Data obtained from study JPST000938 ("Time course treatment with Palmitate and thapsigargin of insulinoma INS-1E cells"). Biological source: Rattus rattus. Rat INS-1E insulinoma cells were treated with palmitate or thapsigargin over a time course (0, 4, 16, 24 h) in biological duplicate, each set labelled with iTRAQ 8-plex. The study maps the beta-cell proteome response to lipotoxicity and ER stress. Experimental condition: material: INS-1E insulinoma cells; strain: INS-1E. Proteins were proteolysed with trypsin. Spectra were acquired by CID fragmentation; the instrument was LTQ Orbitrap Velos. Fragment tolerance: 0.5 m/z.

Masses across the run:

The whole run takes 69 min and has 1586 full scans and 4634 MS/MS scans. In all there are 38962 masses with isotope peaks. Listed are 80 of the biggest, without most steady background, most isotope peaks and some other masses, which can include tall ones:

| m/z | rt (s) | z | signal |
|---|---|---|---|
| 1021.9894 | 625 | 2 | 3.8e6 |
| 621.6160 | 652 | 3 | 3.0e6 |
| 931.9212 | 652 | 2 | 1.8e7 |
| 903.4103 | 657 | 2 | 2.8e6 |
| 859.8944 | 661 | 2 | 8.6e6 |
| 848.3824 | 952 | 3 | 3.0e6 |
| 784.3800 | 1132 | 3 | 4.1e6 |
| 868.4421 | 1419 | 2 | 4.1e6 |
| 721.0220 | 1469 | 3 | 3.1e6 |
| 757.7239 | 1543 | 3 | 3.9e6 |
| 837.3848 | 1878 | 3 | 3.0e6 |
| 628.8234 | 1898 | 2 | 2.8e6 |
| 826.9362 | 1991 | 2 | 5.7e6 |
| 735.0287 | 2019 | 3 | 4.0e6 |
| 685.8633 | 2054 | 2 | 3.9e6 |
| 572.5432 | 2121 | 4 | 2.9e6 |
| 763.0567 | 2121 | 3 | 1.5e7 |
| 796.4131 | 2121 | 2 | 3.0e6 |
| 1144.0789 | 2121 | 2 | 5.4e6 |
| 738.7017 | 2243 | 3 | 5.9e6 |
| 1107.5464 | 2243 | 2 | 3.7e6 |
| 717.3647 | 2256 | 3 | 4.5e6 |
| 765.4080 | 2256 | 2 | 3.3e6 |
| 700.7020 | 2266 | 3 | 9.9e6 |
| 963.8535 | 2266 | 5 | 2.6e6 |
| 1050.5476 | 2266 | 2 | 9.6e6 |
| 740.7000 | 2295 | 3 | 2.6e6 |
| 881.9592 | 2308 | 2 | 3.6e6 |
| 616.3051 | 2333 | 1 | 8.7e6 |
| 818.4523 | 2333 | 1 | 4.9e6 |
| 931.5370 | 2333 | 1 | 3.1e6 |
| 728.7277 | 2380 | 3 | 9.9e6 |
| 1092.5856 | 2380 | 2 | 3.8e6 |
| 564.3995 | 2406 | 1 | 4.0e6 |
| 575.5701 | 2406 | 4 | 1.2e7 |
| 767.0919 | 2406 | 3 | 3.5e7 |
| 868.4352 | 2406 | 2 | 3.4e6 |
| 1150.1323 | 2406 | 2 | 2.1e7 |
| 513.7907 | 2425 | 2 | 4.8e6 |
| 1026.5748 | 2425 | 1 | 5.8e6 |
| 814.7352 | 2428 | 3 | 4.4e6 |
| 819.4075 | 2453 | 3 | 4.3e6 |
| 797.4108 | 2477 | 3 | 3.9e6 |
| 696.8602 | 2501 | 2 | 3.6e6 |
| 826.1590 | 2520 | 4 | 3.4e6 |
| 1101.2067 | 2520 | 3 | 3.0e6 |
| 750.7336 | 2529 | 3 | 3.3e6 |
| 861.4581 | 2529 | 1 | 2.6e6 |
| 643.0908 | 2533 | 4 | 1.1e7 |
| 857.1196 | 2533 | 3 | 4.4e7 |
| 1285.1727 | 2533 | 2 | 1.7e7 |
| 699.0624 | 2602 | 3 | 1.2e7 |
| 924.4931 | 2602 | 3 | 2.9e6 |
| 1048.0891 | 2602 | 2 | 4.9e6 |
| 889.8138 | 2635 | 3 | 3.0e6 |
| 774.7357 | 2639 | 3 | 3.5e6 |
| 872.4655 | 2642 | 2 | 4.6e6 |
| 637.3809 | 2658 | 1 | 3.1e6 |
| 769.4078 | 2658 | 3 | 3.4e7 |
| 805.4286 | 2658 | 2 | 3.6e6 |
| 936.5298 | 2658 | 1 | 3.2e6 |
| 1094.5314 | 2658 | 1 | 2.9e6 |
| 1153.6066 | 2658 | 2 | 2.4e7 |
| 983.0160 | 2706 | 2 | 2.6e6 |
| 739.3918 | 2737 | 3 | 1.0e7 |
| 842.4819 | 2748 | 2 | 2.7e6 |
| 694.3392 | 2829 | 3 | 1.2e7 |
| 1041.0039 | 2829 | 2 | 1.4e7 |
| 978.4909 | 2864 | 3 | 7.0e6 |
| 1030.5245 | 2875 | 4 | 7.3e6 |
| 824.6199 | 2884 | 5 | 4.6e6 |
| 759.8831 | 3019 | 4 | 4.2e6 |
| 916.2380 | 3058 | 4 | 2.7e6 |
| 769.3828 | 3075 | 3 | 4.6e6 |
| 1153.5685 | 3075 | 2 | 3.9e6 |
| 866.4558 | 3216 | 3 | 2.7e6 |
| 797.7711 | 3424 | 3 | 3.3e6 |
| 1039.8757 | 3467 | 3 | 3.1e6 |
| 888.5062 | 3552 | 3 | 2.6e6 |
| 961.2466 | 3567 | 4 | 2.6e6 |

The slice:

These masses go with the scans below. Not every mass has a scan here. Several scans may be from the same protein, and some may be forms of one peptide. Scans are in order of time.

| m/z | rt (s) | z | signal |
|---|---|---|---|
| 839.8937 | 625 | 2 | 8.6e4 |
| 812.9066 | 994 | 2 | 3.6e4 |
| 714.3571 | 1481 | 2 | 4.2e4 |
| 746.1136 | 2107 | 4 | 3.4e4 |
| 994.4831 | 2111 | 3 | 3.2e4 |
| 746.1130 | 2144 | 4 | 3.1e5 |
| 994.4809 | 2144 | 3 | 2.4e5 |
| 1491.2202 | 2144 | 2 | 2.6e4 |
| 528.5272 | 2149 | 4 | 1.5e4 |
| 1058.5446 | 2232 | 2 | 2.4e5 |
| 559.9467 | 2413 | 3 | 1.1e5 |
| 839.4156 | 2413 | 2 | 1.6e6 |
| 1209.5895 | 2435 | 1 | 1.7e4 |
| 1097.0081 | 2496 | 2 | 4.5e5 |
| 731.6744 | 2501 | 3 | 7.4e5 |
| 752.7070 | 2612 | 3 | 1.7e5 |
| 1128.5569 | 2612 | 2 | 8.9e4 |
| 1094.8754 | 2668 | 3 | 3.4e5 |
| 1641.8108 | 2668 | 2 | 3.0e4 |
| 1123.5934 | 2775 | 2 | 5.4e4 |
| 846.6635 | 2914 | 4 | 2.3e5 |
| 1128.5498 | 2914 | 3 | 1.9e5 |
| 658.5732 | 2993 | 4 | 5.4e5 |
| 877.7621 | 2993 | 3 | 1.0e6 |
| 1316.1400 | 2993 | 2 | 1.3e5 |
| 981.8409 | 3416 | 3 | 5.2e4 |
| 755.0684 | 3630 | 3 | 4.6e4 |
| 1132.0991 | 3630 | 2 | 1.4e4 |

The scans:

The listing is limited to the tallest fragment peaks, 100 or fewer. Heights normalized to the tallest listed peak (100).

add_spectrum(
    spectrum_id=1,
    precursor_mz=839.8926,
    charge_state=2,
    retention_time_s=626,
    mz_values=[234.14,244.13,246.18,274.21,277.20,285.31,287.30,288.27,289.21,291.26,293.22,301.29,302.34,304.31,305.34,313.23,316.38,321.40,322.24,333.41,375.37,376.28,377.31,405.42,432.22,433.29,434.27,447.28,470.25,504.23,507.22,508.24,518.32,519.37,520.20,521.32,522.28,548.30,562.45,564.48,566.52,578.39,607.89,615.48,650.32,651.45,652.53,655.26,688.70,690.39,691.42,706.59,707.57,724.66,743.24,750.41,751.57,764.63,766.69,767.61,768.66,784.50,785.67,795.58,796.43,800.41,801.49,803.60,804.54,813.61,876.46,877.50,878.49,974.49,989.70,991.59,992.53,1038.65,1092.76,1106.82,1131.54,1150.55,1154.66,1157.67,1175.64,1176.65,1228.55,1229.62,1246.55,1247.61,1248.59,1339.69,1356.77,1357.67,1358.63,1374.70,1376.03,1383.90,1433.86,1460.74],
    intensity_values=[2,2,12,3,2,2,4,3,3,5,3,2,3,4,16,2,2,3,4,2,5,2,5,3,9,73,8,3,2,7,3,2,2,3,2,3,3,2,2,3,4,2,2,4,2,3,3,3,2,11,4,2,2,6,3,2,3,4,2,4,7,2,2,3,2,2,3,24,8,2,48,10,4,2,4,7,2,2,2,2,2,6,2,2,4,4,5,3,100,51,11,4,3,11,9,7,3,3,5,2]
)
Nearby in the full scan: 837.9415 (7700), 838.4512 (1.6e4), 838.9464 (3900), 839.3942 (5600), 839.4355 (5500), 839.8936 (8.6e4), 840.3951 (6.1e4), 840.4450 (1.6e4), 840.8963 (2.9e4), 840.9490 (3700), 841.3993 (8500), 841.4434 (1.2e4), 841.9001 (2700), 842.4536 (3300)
Assigned peaks: 246.18 [y2], 375.37 [y3], 504.23 [y4], 690.39 [y6], 876.46 [y8], 991.59 [y9], 1246.55 [y12], 433.29 [b1], 803.60 [b5], 989.70 [b7], 1175.64 [b9], 1433.86 [b11], 801.49 [y7-H2O], 974.49 [y9-NH3], 1131.54 [y11-H2O], 1228.55 [y12-H2O], 1157.67 [b9-H2O], 405.42 [a1], 434.27 [b1 isotope], 691.42 [y6 isotope], 804.54 [b5 isotope], 877.50 [y8 isotope], 992.53 [y9 isotope], 1176.65 [b9 isotope], 1247.61 [y12 isotope]
Best match: [iTRAQ8plex]-QPGTDGEGEEEAR [99%]
Protein: Rabankyrin-5 (Ankfy1, D4A1J6, Rattus norvegicus)

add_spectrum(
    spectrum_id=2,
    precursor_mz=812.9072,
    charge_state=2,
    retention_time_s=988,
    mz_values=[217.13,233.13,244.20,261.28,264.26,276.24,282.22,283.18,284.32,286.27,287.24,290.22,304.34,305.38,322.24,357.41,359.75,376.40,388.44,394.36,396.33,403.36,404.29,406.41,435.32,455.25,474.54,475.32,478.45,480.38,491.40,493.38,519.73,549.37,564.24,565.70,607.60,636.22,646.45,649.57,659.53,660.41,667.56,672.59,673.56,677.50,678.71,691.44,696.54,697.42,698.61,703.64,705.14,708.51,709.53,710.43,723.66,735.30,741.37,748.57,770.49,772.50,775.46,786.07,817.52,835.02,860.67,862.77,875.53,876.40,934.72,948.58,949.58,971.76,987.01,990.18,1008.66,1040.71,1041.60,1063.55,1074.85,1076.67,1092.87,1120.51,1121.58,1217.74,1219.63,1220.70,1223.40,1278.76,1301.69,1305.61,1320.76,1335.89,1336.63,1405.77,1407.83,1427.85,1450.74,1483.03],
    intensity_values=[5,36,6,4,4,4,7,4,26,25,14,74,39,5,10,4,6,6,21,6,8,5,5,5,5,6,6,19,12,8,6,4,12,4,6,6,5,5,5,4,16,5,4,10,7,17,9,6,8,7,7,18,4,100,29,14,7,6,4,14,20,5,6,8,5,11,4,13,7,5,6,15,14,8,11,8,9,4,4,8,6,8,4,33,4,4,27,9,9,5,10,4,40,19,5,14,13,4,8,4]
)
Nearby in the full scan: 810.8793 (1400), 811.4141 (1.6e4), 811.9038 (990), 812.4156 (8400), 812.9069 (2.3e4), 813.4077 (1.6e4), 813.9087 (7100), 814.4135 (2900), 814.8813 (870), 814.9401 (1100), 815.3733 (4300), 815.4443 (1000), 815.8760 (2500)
Assigned peaks: 290.22 [y2], 549.37 [y5], 948.58 [y9], 1063.55 [y10], 1120.51 [y11], 1219.63 [y12], 406.41 [b1], 677.50 [b4], 1076.67 [b8], 1335.89 [b11], 1450.74 [b12], 817.52 [y8-NH3], 659.53 [b4-H2O], 1121.58 [y11 isotope]
Best match: [iTRAQ8plex]-TVGDNVVSGSDDR [99%]
Protein: WD repeat-containing protein 37 (Wdr37, A0ABK0LE87, Rattus norvegicus)

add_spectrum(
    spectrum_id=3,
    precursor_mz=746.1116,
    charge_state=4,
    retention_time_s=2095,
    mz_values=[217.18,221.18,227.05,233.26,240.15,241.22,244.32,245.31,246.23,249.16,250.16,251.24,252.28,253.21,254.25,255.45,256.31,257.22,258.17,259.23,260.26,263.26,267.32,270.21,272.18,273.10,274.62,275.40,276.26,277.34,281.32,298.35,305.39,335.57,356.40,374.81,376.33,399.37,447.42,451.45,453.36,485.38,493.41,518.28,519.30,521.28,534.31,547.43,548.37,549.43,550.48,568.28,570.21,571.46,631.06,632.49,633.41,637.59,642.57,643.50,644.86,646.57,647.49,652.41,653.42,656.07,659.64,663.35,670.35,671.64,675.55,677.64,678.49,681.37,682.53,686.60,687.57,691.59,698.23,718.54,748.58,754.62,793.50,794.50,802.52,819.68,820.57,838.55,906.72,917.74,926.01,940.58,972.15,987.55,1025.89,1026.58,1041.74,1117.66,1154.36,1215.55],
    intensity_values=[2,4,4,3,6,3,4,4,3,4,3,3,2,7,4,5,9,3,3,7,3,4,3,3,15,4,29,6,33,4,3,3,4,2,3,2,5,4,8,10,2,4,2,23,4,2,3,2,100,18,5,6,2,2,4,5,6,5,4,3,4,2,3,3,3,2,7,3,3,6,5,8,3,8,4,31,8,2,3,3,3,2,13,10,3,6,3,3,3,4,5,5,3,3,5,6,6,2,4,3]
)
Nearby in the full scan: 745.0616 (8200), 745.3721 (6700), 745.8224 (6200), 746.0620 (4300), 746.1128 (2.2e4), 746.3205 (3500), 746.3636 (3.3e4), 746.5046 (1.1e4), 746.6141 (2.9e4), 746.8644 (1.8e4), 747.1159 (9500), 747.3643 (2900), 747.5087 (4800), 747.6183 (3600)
Assigned peaks: 451.45 [y1], 548.37 [y2], 677.64 [y3], 748.58 [y4], 819.68 [y5], 376.33 [b1], 447.42 [b2], 518.28 [b3], 686.60 [b5], 1041.74 [b8], 519.30 [b3 isotope], 549.43 [y2 isotope], 678.49 [y3 isotope], 687.57 [b5 isotope], 820.57 [y5 isotope]
Best match: [iTRAQ8plex]-AAAPAPEEEM[Oxidation]DEC[Carbamidomethyl]EQALAAEPK[iTRAQ8plex] [99%]
Protein: Elongation factor 1-gamma (Eef1g, Q68FR6, Rattus norvegicus)

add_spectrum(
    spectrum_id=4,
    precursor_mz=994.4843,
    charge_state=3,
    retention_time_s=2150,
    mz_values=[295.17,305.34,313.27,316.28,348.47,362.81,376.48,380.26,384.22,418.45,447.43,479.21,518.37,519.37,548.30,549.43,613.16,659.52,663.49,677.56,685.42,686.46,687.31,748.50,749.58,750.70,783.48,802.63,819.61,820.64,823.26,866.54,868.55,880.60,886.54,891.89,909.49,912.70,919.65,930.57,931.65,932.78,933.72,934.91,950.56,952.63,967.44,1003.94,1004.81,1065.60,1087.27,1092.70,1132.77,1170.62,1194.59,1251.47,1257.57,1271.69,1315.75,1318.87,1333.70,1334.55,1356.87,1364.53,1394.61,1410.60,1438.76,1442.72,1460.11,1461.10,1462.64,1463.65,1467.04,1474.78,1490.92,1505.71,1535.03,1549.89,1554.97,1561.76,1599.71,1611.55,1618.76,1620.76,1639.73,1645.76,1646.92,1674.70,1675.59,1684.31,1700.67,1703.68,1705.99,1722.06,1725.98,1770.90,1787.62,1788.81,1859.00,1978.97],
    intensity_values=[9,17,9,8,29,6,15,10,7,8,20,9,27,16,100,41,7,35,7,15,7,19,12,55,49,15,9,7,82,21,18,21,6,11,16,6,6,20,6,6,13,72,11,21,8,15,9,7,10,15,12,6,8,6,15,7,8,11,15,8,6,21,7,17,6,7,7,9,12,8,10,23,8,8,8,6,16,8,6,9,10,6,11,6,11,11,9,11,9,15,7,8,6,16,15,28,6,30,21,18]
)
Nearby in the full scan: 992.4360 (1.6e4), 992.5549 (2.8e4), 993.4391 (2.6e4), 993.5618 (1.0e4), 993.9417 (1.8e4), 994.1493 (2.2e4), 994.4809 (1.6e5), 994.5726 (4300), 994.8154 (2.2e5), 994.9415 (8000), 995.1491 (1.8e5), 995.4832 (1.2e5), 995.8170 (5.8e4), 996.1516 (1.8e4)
The same neutral mass as scan 3, at another charge. Shared peaks include that scan's b1, b2, b3, b5, y2, y3, y4 and y5.
Assigned peaks: 548.30 [y2], 677.56 [y3], 748.50 [y4], 819.61 [y5], 932.78 [y6], 1003.94 [y7], 1549.89 [y11], 376.48 [b1], 447.43 [b2], 518.37 [b3], 686.46 [b5], 783.48 [b6], 912.70 [b7], 1170.62 [b9], 1561.76 [b12], 1978.97 [b15], 802.63 [y5-NH3], 348.47 [a1], 659.52 [b10 2+ or y3-H2O], 549.43 [y2 isotope], 820.64 [y5 isotope], 933.72 [y6 isotope]
Best match: [iTRAQ8plex]-AAAPAPEEEM[Oxidation]DEC[Carbamidomethyl]EQALAAEPK[iTRAQ8plex] [99%]
Protein: Elongation factor 1-gamma (Eef1g, Q68FR6, Rattus norvegicus)

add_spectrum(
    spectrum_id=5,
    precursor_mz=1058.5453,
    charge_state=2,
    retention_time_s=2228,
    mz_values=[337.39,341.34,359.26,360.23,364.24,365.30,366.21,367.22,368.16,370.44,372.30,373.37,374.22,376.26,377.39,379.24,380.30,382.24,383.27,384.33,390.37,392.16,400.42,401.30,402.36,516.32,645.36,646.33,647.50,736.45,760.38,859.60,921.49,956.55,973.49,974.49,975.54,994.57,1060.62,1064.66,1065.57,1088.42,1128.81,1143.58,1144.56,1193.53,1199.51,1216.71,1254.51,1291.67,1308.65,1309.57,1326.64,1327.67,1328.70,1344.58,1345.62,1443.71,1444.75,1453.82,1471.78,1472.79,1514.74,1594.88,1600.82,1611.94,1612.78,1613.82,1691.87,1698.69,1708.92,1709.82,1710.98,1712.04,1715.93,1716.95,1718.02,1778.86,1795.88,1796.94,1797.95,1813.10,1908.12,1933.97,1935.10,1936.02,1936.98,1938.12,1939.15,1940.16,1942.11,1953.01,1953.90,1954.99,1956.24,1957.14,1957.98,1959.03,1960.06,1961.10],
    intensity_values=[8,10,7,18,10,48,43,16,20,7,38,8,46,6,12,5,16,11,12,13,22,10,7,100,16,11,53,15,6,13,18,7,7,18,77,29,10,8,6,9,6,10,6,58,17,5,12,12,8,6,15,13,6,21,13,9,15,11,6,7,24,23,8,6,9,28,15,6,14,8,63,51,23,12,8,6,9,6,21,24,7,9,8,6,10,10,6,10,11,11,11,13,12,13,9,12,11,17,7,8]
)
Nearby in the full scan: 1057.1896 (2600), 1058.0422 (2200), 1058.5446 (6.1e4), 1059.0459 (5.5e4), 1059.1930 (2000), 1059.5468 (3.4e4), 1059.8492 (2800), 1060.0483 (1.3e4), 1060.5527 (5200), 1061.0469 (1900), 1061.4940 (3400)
Assigned peaks: 401.30 [y3], 516.32 [y4], 645.36 [y5], 760.38 [y6], 859.60 [y7], 973.49 [y8], 1088.42 [y9], 1216.71 [y10], 1344.58 [y11], 1443.71 [y12], 1514.74 [y13], 1611.94 [y14], 392.16 [b1], 1143.58 [b8], 1471.78 [b11], 1600.82 [b12], 1715.93 [b13], 1942.11 [b15], 383.27 [y3-H2O], 384.33 [y3-NH3], 1326.64 [y11-H2O], 1594.88 [y14-NH3], 1453.82 [b11-H2O], 1698.69 [b13-NH3], 364.24 [a1], 402.36 [y3 isotope], 646.33 [y5 isotope], 974.49 [y8 isotope], 1144.56 [b8 isotope], 1444.75 [y12 isotope], 1472.79 [b11 isotope], 1612.78 [y14 isotope], 1716.95 [b13 isotope]
Best match: [iTRAQ8plex]-SP[Oxidation]PAVQQDNVDEDLIR [60%]; or [iTRAQ8plex]-SPP[Oxidation]AVQQDNVDEDLIR [5%]
Positional isomers that this scan does not fully resolve.
Protein: Ubiquitin-like modifier-activating enzyme 1 (Uba1, Q5U300, Rattus norvegicus), if the peptide is right

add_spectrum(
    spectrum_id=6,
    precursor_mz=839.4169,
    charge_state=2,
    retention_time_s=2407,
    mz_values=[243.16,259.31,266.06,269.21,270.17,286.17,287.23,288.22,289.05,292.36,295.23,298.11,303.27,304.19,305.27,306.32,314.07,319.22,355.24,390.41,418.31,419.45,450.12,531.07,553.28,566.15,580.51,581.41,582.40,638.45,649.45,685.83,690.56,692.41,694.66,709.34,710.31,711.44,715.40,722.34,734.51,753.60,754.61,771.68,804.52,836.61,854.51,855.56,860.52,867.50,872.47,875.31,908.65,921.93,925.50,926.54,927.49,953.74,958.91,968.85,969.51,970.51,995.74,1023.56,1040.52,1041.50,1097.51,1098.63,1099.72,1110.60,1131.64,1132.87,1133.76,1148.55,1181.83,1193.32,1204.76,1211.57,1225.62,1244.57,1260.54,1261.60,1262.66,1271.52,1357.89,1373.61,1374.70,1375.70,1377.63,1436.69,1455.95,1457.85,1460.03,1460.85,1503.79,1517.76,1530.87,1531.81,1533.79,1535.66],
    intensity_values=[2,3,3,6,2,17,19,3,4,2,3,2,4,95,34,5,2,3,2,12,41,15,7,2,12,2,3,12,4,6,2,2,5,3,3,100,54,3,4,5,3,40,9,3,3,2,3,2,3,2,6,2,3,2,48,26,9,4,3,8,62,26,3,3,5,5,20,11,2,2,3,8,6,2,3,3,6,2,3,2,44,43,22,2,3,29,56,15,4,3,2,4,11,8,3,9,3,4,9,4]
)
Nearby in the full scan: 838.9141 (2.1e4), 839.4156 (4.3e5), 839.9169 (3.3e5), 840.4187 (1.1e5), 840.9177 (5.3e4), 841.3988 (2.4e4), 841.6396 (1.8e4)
Assigned peaks: 304.19 [y2], 709.34 [y5], 355.24 [y5 2+], 925.50 [y7], 1040.52 [y8], 1097.51 [y9], 1260.54 [y10], 418.31 [b1], 581.41 [b2], 638.45 [b3], 753.60 [b4], 854.51 [b5], 969.51 [b6], 1374.70 [b9], 1503.79 [b10], 286.17 [y2-H2O], 287.23 [y2-NH3], 692.41 [y5-NH3], 390.41 [a1], 553.28 [a2], 419.45 [b1 isotope], 582.40 [b2 isotope], 710.31 [y5 isotope], 754.61 [b4 isotope], 926.54 [y7 isotope], 970.51 [b6 isotope], 1098.63 [y9 isotope], 1261.60 [y10 isotope], 1375.70 [b9 isotope]
Best match: [iTRAQ8plex]-LYGDTDYLEER [98%]
Protein: CTP synthase (Ctps1, A0ABK0L143, Rattus norvegicus)

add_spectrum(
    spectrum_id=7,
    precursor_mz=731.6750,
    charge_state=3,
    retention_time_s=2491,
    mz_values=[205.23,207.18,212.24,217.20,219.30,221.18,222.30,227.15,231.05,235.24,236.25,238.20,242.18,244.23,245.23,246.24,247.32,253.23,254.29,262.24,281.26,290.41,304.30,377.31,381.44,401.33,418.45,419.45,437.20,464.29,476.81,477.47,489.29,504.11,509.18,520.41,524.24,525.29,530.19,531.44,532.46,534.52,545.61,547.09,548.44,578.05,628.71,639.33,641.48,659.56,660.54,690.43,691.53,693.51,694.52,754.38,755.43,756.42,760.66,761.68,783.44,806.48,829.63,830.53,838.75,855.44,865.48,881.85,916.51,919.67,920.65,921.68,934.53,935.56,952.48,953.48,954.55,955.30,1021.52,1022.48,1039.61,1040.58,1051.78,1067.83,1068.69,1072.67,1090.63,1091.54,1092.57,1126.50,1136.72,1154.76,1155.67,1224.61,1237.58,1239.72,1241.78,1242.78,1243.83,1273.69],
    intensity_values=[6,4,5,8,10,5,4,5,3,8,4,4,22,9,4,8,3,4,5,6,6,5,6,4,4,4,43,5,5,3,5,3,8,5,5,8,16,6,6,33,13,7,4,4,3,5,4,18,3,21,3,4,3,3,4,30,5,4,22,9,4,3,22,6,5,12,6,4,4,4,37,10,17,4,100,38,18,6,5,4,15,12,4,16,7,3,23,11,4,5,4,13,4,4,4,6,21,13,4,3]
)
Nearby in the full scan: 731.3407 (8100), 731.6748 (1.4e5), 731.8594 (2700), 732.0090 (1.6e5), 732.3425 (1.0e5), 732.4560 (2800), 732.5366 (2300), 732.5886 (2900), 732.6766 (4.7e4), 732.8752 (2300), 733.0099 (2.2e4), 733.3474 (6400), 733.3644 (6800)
Assigned peaks: 290.41 [y2], 437.20 [y3], 219.30 [y3 2+], 524.24 [y4], 639.33 [y5], 754.38 [y6], 855.44 [y7], 952.48 [y8], 476.81 [y8 2+], 1039.61 [y9], 520.41 [y9 2+], 1126.50 [y10], 1273.69 [y11], 418.45 [b1], 531.44 [b2], 659.56 [b3], 760.66 [b4], 920.65 [b5], 1067.83 [b6], 1154.76 [b7], 1241.78 [b8], 1136.72 [b7-H2O], 419.45 [b1 isotope], 525.29 [y4 isotope], 532.46 [b2 isotope], 660.54 [b3 isotope], 755.43 [y6 isotope], 761.68 [b4 isotope], 921.68 [b5 isotope], 953.48 [y8 isotope], 1040.58 [y9 isotope], 1068.69 [b6 isotope], 1155.67 [b7 isotope], 1242.78 [b8 isotope]
Best match: [iTRAQ8plex]-LLQTC[Carbamidomethyl]FSSPTDDSM[Oxidation]DR [99%]
Protein: Hsp70-binding protein 1 (Hspbp1, Q6IMX7, Rattus norvegicus)

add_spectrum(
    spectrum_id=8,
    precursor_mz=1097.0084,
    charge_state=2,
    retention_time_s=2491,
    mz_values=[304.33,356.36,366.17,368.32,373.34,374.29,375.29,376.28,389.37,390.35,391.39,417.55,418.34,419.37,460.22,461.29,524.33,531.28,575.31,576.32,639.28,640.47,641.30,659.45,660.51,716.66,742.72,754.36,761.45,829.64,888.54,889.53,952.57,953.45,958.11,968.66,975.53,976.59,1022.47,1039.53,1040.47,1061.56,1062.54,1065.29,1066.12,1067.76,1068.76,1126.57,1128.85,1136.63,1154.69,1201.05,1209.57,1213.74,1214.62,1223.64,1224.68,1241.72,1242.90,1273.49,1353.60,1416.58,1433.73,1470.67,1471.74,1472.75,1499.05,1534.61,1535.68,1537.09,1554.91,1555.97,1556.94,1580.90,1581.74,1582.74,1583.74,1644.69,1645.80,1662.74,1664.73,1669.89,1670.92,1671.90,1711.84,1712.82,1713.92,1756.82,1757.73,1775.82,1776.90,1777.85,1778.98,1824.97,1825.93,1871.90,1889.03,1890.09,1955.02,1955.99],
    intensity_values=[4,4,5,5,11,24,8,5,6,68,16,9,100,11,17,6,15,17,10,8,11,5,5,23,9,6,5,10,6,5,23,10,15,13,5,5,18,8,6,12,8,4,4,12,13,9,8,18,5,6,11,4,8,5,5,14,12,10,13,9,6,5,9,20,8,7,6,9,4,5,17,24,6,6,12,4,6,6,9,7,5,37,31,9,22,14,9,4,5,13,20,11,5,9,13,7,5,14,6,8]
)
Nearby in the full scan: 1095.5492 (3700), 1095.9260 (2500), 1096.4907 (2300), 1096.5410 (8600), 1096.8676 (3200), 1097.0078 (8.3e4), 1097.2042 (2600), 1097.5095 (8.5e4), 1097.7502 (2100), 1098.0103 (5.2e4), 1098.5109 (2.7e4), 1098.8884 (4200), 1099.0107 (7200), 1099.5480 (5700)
Same neutral mass as scan 7, at another charge and at about the same time. Shared peaks include scan 7's b8, y4, y5, y6, y8, y9, y10 and y11.
Assigned peaks: 524.33 [y4], 639.28 [y5], 754.36 [y6], 952.57 [y8], 1039.53 [y9], 1126.57 [y10], 1273.49 [y11], 1433.73 [y12], 1534.61 [y13], 1662.74 [y14], 1775.82 [y15], 888.54 [y15 2+], 418.34 [b1], 659.45 [b3], 1067.76 [b6], 1154.69 [b7], 1241.72 [b8], 1554.91 [b11], 1669.89 [b12], 1756.82 [b13], 1022.47 [y9-NH3], 1416.58 [y12-NH3], 1644.69 [y14-H2O], 1757.73 [y15-H2O], 1136.63 [b7-H2O], 1223.64 [b8-H2O], 390.35 [a1], 1213.74 [a8], 419.37 [b1 isotope], 640.47 [y5 isotope], 660.51 [b3 isotope], 1040.47 [y9 isotope], 1535.68 [y13 isotope], 1670.92 [b12 isotope]
Best match: [iTRAQ8plex]-LLQTC[Carbamidomethyl]FSSPTDDSM[Oxidation]DR [99%]
Protein: Hsp70-binding protein 1 (Hspbp1, Q6IMX7, Rattus norvegicus)

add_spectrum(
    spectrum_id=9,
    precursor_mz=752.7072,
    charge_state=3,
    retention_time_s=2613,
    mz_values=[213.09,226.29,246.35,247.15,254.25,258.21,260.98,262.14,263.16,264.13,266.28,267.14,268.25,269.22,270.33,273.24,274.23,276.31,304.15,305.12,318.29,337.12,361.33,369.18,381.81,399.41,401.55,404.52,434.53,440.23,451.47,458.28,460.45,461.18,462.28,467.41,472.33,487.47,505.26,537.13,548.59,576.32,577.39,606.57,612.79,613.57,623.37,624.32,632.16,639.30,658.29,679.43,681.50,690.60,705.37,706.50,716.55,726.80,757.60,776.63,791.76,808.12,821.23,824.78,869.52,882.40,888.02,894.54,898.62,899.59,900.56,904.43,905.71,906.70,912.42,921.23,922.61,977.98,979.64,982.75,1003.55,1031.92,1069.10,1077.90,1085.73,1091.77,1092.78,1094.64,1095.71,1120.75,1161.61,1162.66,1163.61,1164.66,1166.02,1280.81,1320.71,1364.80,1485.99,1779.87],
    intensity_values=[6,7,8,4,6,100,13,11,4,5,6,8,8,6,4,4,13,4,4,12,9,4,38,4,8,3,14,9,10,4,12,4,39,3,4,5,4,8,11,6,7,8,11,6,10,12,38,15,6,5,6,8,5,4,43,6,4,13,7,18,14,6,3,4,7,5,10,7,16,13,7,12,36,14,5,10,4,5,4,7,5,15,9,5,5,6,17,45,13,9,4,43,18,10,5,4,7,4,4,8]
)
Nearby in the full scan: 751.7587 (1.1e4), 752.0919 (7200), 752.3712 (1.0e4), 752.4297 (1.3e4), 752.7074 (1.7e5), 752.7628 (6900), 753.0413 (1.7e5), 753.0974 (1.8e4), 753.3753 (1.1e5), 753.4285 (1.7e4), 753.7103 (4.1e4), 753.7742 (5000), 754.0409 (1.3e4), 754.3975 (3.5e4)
Assigned peaks: 304.15 [y2], 361.33 [y3], 460.45 [y4], 623.37 [y5], 898.62 [y7], 1094.64 [y9], 1280.81 [y11], 434.53 [b1], 505.26 [b2], 576.32 [b3], 705.37 [b4], 905.71 [b6], 1091.77 [b8], 1162.66 [b9], 979.64 [y8-H2O], 487.47 [b2-H2O], 776.63 [b5 or y14 2+], 624.32 [y5 isotope], 706.50 [b4 isotope], 906.70 [b6 isotope], 1095.71 [y9 isotope], 1163.61 [b9 isotope]
Best match: [iTRAQ8plex]-EAAEAEADAPVFQYVGER [99%]
Protein: RCC1 like (Rcc1l, A0ABK0M5M7, Rattus norvegicus)

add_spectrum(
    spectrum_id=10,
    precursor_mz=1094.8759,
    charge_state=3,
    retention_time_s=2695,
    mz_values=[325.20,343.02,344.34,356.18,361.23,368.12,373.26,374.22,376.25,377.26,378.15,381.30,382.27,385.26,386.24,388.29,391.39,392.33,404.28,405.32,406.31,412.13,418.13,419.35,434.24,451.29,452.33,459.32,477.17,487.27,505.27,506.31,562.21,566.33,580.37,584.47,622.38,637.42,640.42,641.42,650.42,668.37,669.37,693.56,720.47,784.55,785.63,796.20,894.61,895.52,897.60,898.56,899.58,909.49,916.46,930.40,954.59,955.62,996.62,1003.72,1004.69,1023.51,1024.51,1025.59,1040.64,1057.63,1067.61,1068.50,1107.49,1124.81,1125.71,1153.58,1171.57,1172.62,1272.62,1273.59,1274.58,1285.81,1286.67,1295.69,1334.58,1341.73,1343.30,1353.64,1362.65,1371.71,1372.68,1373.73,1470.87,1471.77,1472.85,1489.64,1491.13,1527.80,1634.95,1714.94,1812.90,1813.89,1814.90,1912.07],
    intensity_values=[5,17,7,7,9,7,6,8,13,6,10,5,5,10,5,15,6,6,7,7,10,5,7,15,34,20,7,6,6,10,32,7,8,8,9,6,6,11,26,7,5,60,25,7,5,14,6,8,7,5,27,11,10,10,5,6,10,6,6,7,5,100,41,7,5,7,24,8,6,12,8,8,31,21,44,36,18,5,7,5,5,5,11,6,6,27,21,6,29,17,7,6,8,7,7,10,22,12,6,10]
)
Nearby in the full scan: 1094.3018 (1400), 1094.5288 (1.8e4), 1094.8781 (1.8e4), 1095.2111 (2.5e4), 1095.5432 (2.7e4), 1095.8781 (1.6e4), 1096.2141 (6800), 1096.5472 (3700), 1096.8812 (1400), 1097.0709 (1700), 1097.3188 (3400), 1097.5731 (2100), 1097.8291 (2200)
Assigned peaks: 451.29 [y1], 580.37 [y2], 693.56 [y3], 909.49 [y5], 1171.57 [y7], 1272.62 [y8], 1371.71 [y9], 419.35 [b1], 566.33 [b2], 637.42 [b3], 784.55 [b4], 897.60 [b5], 954.59 [b6], 1067.61 [b7], 1124.81 [b8], 1341.73 [b10], 1527.80 [b12], 1912.07 [b16], 1295.69 [b22 2+], 434.24 [y1-NH3], 1153.58 [y7-H2O], 1353.64 [y9-H2O], 1286.67 [b22-H2O 2+], 1343.30 [b23-H2O 2+], 391.39 [a1], 1470.87 [y10 or b11], 1812.90 [y14 or b15], 452.33 [y1 isotope], 898.56 [b5 isotope], 955.62 [b6 isotope], 1068.50 [b7 isotope], 1125.71 [b8 isotope], 1172.62 [y7 isotope], 1273.59 [y8 isotope], 1372.68 [y9 isotope]
Best match: [iTRAQ8plex]-NFAM[Oxidation]IGLGC[Carbamidomethyl]GEGGEVVVTDM[Oxidation]DTIEK[iTRAQ8plex] [99%]
Protein: Ubiquitin-like modifier-activating enzyme 1 (Uba1, Q5U300, Rattus norvegicus)

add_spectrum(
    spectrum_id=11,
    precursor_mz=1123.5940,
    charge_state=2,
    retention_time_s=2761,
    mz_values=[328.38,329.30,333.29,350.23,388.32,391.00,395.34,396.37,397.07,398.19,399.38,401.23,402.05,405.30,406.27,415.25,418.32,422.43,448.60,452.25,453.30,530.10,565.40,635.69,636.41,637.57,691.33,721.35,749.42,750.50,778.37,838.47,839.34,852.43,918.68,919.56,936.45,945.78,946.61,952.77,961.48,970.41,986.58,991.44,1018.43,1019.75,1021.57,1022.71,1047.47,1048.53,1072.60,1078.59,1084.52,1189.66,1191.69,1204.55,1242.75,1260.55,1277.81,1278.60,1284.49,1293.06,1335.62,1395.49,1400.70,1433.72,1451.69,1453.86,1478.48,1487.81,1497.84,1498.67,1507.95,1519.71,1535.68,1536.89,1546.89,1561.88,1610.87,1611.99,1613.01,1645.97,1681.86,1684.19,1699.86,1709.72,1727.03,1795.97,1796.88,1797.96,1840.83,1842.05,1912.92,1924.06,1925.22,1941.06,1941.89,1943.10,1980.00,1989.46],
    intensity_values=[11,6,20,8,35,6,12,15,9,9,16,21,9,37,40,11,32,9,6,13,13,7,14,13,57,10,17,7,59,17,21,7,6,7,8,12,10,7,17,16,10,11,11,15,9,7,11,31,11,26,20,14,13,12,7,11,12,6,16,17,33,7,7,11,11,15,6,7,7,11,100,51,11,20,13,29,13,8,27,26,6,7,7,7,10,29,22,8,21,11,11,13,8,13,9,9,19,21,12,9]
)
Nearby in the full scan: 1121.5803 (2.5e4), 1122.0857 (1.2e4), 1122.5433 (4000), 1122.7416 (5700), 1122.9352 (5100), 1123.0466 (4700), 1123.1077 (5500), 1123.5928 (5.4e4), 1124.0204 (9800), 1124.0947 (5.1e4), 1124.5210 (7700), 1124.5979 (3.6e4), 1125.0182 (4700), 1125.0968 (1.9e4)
Assigned peaks: 1400.70 [y8], 1497.84 [y9], 1610.87 [y10], 1840.83 [y12], 406.27 [b1], 636.41 [b3], 749.42 [b4], 1278.60 [b8], 1535.68 [b10], 1795.97 [b12], 1260.55 [b8-H2O], 721.35 [a4], 637.57 [b3 isotope], 750.50 [b4 isotope], 1498.67 [y9 isotope], 1611.99 [y10 isotope]
Best match: [iTRAQ8plex]-TDDIPVW[Dioxidation]DQEFLK[iTRAQ8plex] [85%]
Protein: S-phase kinase-associated protein 1 (Skp1, Q6PEC4, Rattus norvegicus)

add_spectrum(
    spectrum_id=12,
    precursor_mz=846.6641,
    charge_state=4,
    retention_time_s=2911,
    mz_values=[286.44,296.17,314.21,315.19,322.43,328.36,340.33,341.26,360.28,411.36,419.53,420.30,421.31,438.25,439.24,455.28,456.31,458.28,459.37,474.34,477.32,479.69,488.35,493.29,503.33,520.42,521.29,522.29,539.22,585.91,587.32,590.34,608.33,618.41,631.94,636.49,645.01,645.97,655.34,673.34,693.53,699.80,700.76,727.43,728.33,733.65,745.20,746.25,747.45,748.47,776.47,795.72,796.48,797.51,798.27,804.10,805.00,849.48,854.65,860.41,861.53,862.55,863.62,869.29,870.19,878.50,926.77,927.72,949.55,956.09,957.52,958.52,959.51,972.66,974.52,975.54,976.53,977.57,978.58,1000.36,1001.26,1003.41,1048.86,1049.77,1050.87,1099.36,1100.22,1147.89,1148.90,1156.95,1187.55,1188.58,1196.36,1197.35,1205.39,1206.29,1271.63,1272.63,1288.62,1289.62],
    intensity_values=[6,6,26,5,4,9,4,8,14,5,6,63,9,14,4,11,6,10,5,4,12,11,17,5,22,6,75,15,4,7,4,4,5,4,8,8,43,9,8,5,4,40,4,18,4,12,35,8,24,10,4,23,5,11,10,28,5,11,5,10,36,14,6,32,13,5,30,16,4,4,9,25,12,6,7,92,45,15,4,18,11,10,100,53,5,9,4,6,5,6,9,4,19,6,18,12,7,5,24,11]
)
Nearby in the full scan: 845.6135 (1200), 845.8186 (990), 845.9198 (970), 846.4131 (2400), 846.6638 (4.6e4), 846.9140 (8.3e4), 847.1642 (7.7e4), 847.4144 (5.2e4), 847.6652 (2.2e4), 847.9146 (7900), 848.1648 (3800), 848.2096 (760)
Assigned peaks: 458.28 [y4], 587.32 [y5], 631.94 [y10 2+], 745.20 [y12 2+], 795.72 [y13 2+], 869.29 [y14 2+], 926.77 [y15 2+], 1000.36 [y16 2+], 1048.86 [y17 2+], 699.80 [y17 3+], 1099.36 [y18 2+], 1205.39 [y20 2+], 804.10 [y20 3+], 420.30 [b1], 521.29 [b2], 618.41 [b3], 747.45 [b4], 861.53 [b5], 975.54 [b6], 1187.55 [b8], 1288.62 [b9], 645.01 [b9 2+], 503.33 [b2-H2O], 957.52 [b6-H2O], 958.52 [b6-NH3], 1271.63 [b9-NH3], 590.34 [a3], 421.31 [b1 isotope], 522.29 [b2 isotope], 748.47 [b4 isotope], 862.55 [b5 isotope], 959.51 [b6-NH3 isotope], 976.53 [b6 isotope], 1188.58 [b8 isotope], 1272.63 [b9-NH3 isotope], 1289.62 [b9 isotope]
Best match: [iTRAQ8plex]-DTPENNPDTPFDFTPENYERIEAIVR [99%]
Protein: NADH dehydrogenase [ubiquinone] flavoprotein 2, mitochondrial (Ndufv2, P19234, Rattus norvegicus)

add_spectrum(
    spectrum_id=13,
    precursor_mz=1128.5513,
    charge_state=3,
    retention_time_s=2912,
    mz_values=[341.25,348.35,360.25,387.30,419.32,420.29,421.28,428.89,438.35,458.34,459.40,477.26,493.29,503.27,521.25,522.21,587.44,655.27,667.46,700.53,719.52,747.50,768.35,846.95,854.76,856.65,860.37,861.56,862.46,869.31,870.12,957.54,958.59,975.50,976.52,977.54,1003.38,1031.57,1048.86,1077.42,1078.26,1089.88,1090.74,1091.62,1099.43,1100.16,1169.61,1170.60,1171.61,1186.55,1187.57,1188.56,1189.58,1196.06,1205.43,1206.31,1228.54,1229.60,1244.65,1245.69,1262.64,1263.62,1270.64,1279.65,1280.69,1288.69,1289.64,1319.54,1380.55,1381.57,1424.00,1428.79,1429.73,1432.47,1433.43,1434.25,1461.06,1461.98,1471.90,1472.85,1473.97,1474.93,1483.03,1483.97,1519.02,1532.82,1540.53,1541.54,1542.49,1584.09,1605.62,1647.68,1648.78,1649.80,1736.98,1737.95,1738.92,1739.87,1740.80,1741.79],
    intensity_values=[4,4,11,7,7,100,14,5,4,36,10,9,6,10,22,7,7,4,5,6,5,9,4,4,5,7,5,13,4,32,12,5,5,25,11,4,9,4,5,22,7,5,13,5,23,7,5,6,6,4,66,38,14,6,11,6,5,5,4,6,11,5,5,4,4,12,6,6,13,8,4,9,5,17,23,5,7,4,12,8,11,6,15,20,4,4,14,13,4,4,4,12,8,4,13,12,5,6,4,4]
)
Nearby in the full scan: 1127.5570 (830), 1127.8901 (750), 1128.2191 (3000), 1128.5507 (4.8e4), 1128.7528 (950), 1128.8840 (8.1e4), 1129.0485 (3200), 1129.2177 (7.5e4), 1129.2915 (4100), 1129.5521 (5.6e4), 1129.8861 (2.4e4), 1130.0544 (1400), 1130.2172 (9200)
The same neutral mass as scan 12, at another charge and at about the same time. The peaks in common include that scan's b6, b8, b9, y4, y5, y14 2+, y18 2+ and y20 2+.
Assigned peaks: 387.30 [y3], 458.34 [y4], 587.44 [y5], 700.53 [y6], 856.65 [y7], 1262.64 [y10], 1736.98 [y14], 869.31 [y14 2+], 1099.43 [y18 2+], 1205.43 [y20 2+], 1432.47 [y24 2+], 1483.03 [y25 2+], 420.29 [b1], 521.25 [b2], 747.50 [b4], 861.56 [b5], 975.50 [b6], 1187.57 [b8], 1288.69 [b9], 1532.82 [b11], 1647.68 [b12], 1244.65 [y10-H2O], 1245.69 [y10-NH3], 1471.90 [y12-NH3], 1473.97 [y25-H2O 2+], 503.27 [b2-H2O], 957.54 [b6-H2O], 1169.61 [b8-H2O], 1170.60 [b8-NH3], 1270.64 [b9-H2O], 421.28 [b1 isotope], 459.40 [y4 isotope], 522.21 [b2 isotope], 862.46 [b5 isotope], 976.52 [b6 isotope], 1171.61 [b8-NH3 isotope], 1188.56 [b8 isotope], 1263.62 [y10 isotope], 1289.64 [b9 isotope], 1472.85 [y12-NH3 isotope], 1648.78 [b12 isotope], 1737.95 [y14 isotope]
Best match: [iTRAQ8plex]-DTPENNPDTPFDFTPENYERIEAIVR [99%]
Protein: NADH dehydrogenase [ubiquinone] flavoprotein 2, mitochondrial (Ndufv2, P19234, Rattus norvegicus)

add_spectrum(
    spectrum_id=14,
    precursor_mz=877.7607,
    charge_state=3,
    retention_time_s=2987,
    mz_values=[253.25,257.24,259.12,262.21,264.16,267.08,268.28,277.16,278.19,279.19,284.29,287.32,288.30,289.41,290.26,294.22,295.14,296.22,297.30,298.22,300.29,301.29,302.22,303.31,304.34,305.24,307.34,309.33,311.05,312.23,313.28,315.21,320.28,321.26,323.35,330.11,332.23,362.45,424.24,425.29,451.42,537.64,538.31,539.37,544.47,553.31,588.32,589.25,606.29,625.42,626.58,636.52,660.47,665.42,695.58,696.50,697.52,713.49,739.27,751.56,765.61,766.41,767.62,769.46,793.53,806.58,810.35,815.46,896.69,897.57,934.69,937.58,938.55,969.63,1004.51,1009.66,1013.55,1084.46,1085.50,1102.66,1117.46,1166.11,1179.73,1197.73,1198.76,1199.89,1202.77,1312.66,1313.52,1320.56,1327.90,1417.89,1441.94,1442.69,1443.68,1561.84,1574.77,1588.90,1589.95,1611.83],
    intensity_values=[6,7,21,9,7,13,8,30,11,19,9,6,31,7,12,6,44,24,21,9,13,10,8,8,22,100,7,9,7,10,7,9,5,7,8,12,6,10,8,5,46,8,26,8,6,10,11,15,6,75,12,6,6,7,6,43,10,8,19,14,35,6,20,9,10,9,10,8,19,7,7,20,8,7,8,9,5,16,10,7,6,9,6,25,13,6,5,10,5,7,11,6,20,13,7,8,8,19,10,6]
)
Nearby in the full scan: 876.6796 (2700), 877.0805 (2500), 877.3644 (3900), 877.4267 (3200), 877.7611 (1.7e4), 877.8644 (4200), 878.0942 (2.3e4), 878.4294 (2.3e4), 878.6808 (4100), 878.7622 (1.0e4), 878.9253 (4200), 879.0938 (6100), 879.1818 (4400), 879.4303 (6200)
Assigned peaks: 451.42 [y1], 538.31 [y2], 625.42 [y3], 696.50 [y4], 767.62 [y5], 896.69 [y6], 660.47 [y9 2+], 362.45 [b1], 588.32 [b3], 295.14 [b3 2+], 751.56 [b4], 937.58 [b6], 1084.46 [b7], 1197.73 [b8], 1312.66 [b9], 1441.94 [b10], 1588.90 [b11], 765.61 [y11-H2O 2+], 1013.55 [y15-H2O 2+], 1179.73 [b8-H2O], 539.37 [y2 isotope], 626.58 [y3 isotope], 697.52 [y4 isotope], 897.57 [y6 isotope], 938.55 [b6 isotope], 1085.50 [b7 isotope], 1198.76 [b8 isotope], 1313.52 [b9 isotope], 1589.95 [b11 isotope]
Best match: [iTRAQ8plex]-GPEYDAFLDEFM[Oxidation]EAASSK[iTRAQ8plex] [99%]
Protein: NADP-dependent malic enzyme (Me1, P13697, Rattus norvegicus)

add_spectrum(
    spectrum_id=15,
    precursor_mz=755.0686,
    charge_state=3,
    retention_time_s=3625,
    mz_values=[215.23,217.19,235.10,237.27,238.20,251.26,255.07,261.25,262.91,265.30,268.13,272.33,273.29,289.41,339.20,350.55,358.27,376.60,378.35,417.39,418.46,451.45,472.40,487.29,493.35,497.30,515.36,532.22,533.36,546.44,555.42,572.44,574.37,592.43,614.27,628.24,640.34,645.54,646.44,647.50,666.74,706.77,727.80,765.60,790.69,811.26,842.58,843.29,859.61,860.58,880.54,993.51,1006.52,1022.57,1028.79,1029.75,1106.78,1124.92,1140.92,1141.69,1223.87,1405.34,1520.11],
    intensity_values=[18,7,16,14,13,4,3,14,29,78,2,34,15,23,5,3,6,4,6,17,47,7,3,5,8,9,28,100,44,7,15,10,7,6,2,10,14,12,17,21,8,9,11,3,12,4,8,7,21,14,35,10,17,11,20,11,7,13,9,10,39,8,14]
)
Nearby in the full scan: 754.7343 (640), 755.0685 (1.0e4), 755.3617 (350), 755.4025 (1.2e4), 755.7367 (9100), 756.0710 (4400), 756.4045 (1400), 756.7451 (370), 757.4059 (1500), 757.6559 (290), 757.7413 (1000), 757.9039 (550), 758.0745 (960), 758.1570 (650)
Assigned peaks: 289.41 [y2], 417.39 [y3], 532.22 [y4], 645.54 [y5], 859.61 [y7], 1022.57 [y8], 418.46 [b1], 666.74 [b3], 765.60 [b4], 880.54 [b5], 1140.92 [b7], 1520.11 [b10], 272.33 [y2-NH3], 515.36 [y4-NH3], 842.58 [y7-NH3], 1106.78 [y9-NH3], 790.69 [y13-H2O 2+], 1223.87 [b8-H2O], 533.36 [y4 isotope], 860.58 [y7 isotope]
Best match: [iTRAQ8plex]-LTFVDFLTYDVLDQNR [98%]
Protein: Glutathione S-transferase Mu 5 (Gstm5, Q9Z1B2, Rattus norvegicus)

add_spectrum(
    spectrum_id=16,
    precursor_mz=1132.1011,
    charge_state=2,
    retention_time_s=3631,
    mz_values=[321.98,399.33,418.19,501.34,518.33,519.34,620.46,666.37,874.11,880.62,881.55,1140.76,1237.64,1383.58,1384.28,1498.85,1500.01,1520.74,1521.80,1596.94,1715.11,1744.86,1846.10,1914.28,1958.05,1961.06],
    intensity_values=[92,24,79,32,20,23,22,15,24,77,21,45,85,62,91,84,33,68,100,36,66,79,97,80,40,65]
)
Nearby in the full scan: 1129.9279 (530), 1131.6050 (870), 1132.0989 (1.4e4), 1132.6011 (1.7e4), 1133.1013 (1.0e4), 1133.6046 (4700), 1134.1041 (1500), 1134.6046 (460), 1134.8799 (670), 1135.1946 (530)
The same neutral mass as scan 15, in a different charge state and at about the same time. The peaks in common include scan 15's b1, b3, b5 and b7.
Assigned peaks: 1383.58 [y11], 1498.85 [y12], 1744.86 [y14], 1846.10 [y15], 418.19 [b1], 519.34 [b2], 666.37 [b3], 880.62 [b5], 1140.76 [b7], 399.33 [y3-H2O], 501.34 [b2-H2O], 1958.05 [b14-NH3], 881.55 [b5 isotope], 1500.01 [y12 isotope]
Best match: [iTRAQ8plex]-LTFVDFLTYDVLDQNR [90%]
Protein: Glutathione S-transferase Mu 5 (Gstm5, Q9Z1B2, Rattus norvegicus)

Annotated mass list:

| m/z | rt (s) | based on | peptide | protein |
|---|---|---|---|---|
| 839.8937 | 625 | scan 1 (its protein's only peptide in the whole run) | [iTRAQ8plex]-QPGTDGEGEEEAR | Ankfy1 (rests on one peptide) |
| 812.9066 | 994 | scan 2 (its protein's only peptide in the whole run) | [iTRAQ8plex]-TVGDNVVSGSDDR | Wdr37 (rests on one peptide) |
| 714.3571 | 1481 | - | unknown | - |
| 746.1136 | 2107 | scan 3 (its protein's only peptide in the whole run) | [iTRAQ8plex]-AAAPAPEEEM[Oxidation]DEC[Carbamidomethyl]EQALAAEPK[iTRAQ8plex] | Eef1g (rests on one peptide) |
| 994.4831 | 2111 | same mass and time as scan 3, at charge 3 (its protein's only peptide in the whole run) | [iTRAQ8plex]-AAAPAPEEEM[Oxidation]DEC[Carbamidomethyl]EQALAAEPK[iTRAQ8plex] | Eef1g (rests on one peptide) |
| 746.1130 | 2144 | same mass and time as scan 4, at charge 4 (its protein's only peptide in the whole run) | [iTRAQ8plex]-AAAPAPEEEM[Oxidation]DEC[Carbamidomethyl]EQALAAEPK[iTRAQ8plex] | Eef1g (rests on one peptide) |
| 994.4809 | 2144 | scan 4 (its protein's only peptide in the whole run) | [iTRAQ8plex]-AAAPAPEEEM[Oxidation]DEC[Carbamidomethyl]EQALAAEPK[iTRAQ8plex] | Eef1g (rests on one peptide) |
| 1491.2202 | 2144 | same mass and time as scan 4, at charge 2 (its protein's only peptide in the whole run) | [iTRAQ8plex]-AAAPAPEEEM[Oxidation]DEC[Carbamidomethyl]EQALAAEPK[iTRAQ8plex] | Eef1g (rests on one peptide) |
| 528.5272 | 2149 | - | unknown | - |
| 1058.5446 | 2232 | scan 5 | [iTRAQ8plex]-SP[Oxidation]PAVQQDNVDEDLIR (uncertain) | Uba1, if the peptide is right |
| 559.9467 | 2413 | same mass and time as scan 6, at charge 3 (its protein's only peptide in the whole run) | [iTRAQ8plex]-LYGDTDYLEER | Ctps1 (rests on one peptide) |
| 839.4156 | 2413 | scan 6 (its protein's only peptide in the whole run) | [iTRAQ8plex]-LYGDTDYLEER | Ctps1 (rests on one peptide) |
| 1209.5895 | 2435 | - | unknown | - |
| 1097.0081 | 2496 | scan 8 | [iTRAQ8plex]-LLQTC[Carbamidomethyl]FSSPTDDSM[Oxidation]DR | Hspbp1 |
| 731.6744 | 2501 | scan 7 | [iTRAQ8plex]-LLQTC[Carbamidomethyl]FSSPTDDSM[Oxidation]DR | Hspbp1 |
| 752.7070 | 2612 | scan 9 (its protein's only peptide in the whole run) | [iTRAQ8plex]-EAAEAEADAPVFQYVGER | Rcc1l (rests on one peptide) |
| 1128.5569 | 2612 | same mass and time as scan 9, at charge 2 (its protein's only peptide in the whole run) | [iTRAQ8plex]-EAAEAEADAPVFQYVGER | Rcc1l (rests on one peptide) |
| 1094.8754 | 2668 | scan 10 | [iTRAQ8plex]-NFAM[Oxidation]IGLGC[Carbamidomethyl]GEGGEVVVTDM[Oxidation]DTIEK[iTRAQ8plex] | Uba1 |
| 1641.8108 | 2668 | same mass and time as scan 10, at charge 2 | [iTRAQ8plex]-NFAM[Oxidation]IGLGC[Carbamidomethyl]GEGGEVVVTDM[Oxidation]DTIEK[iTRAQ8plex] | Uba1 |
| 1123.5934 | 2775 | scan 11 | [iTRAQ8plex]-TDDIPVW[Dioxidation]DQEFLK[iTRAQ8plex] | Skp1 |
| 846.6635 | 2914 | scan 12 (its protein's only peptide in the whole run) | [iTRAQ8plex]-DTPENNPDTPFDFTPENYERIEAIVR | Ndufv2 (rests on one peptide) |
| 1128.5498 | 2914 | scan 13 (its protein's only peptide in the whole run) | [iTRAQ8plex]-DTPENNPDTPFDFTPENYERIEAIVR | Ndufv2 (rests on one peptide) |
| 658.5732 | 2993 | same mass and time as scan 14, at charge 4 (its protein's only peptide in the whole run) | [iTRAQ8plex]-GPEYDAFLDEFM[Oxidation]EAASSK[iTRAQ8plex] | Me1 (rests on one peptide) |
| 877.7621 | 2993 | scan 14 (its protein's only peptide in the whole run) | [iTRAQ8plex]-GPEYDAFLDEFM[Oxidation]EAASSK[iTRAQ8plex] | Me1 (rests on one peptide) |
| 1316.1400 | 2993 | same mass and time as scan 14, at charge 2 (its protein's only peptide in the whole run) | [iTRAQ8plex]-GPEYDAFLDEFM[Oxidation]EAASSK[iTRAQ8plex] | Me1 (rests on one peptide) |
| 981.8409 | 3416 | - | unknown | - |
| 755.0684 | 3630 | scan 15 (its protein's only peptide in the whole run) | [iTRAQ8plex]-LTFVDFLTYDVLDQNR | Gstm5 (rests on one peptide) |
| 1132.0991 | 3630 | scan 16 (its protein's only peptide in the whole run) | [iTRAQ8plex]-LTFVDFLTYDVLDQNR | Gstm5 (rests on one peptide) |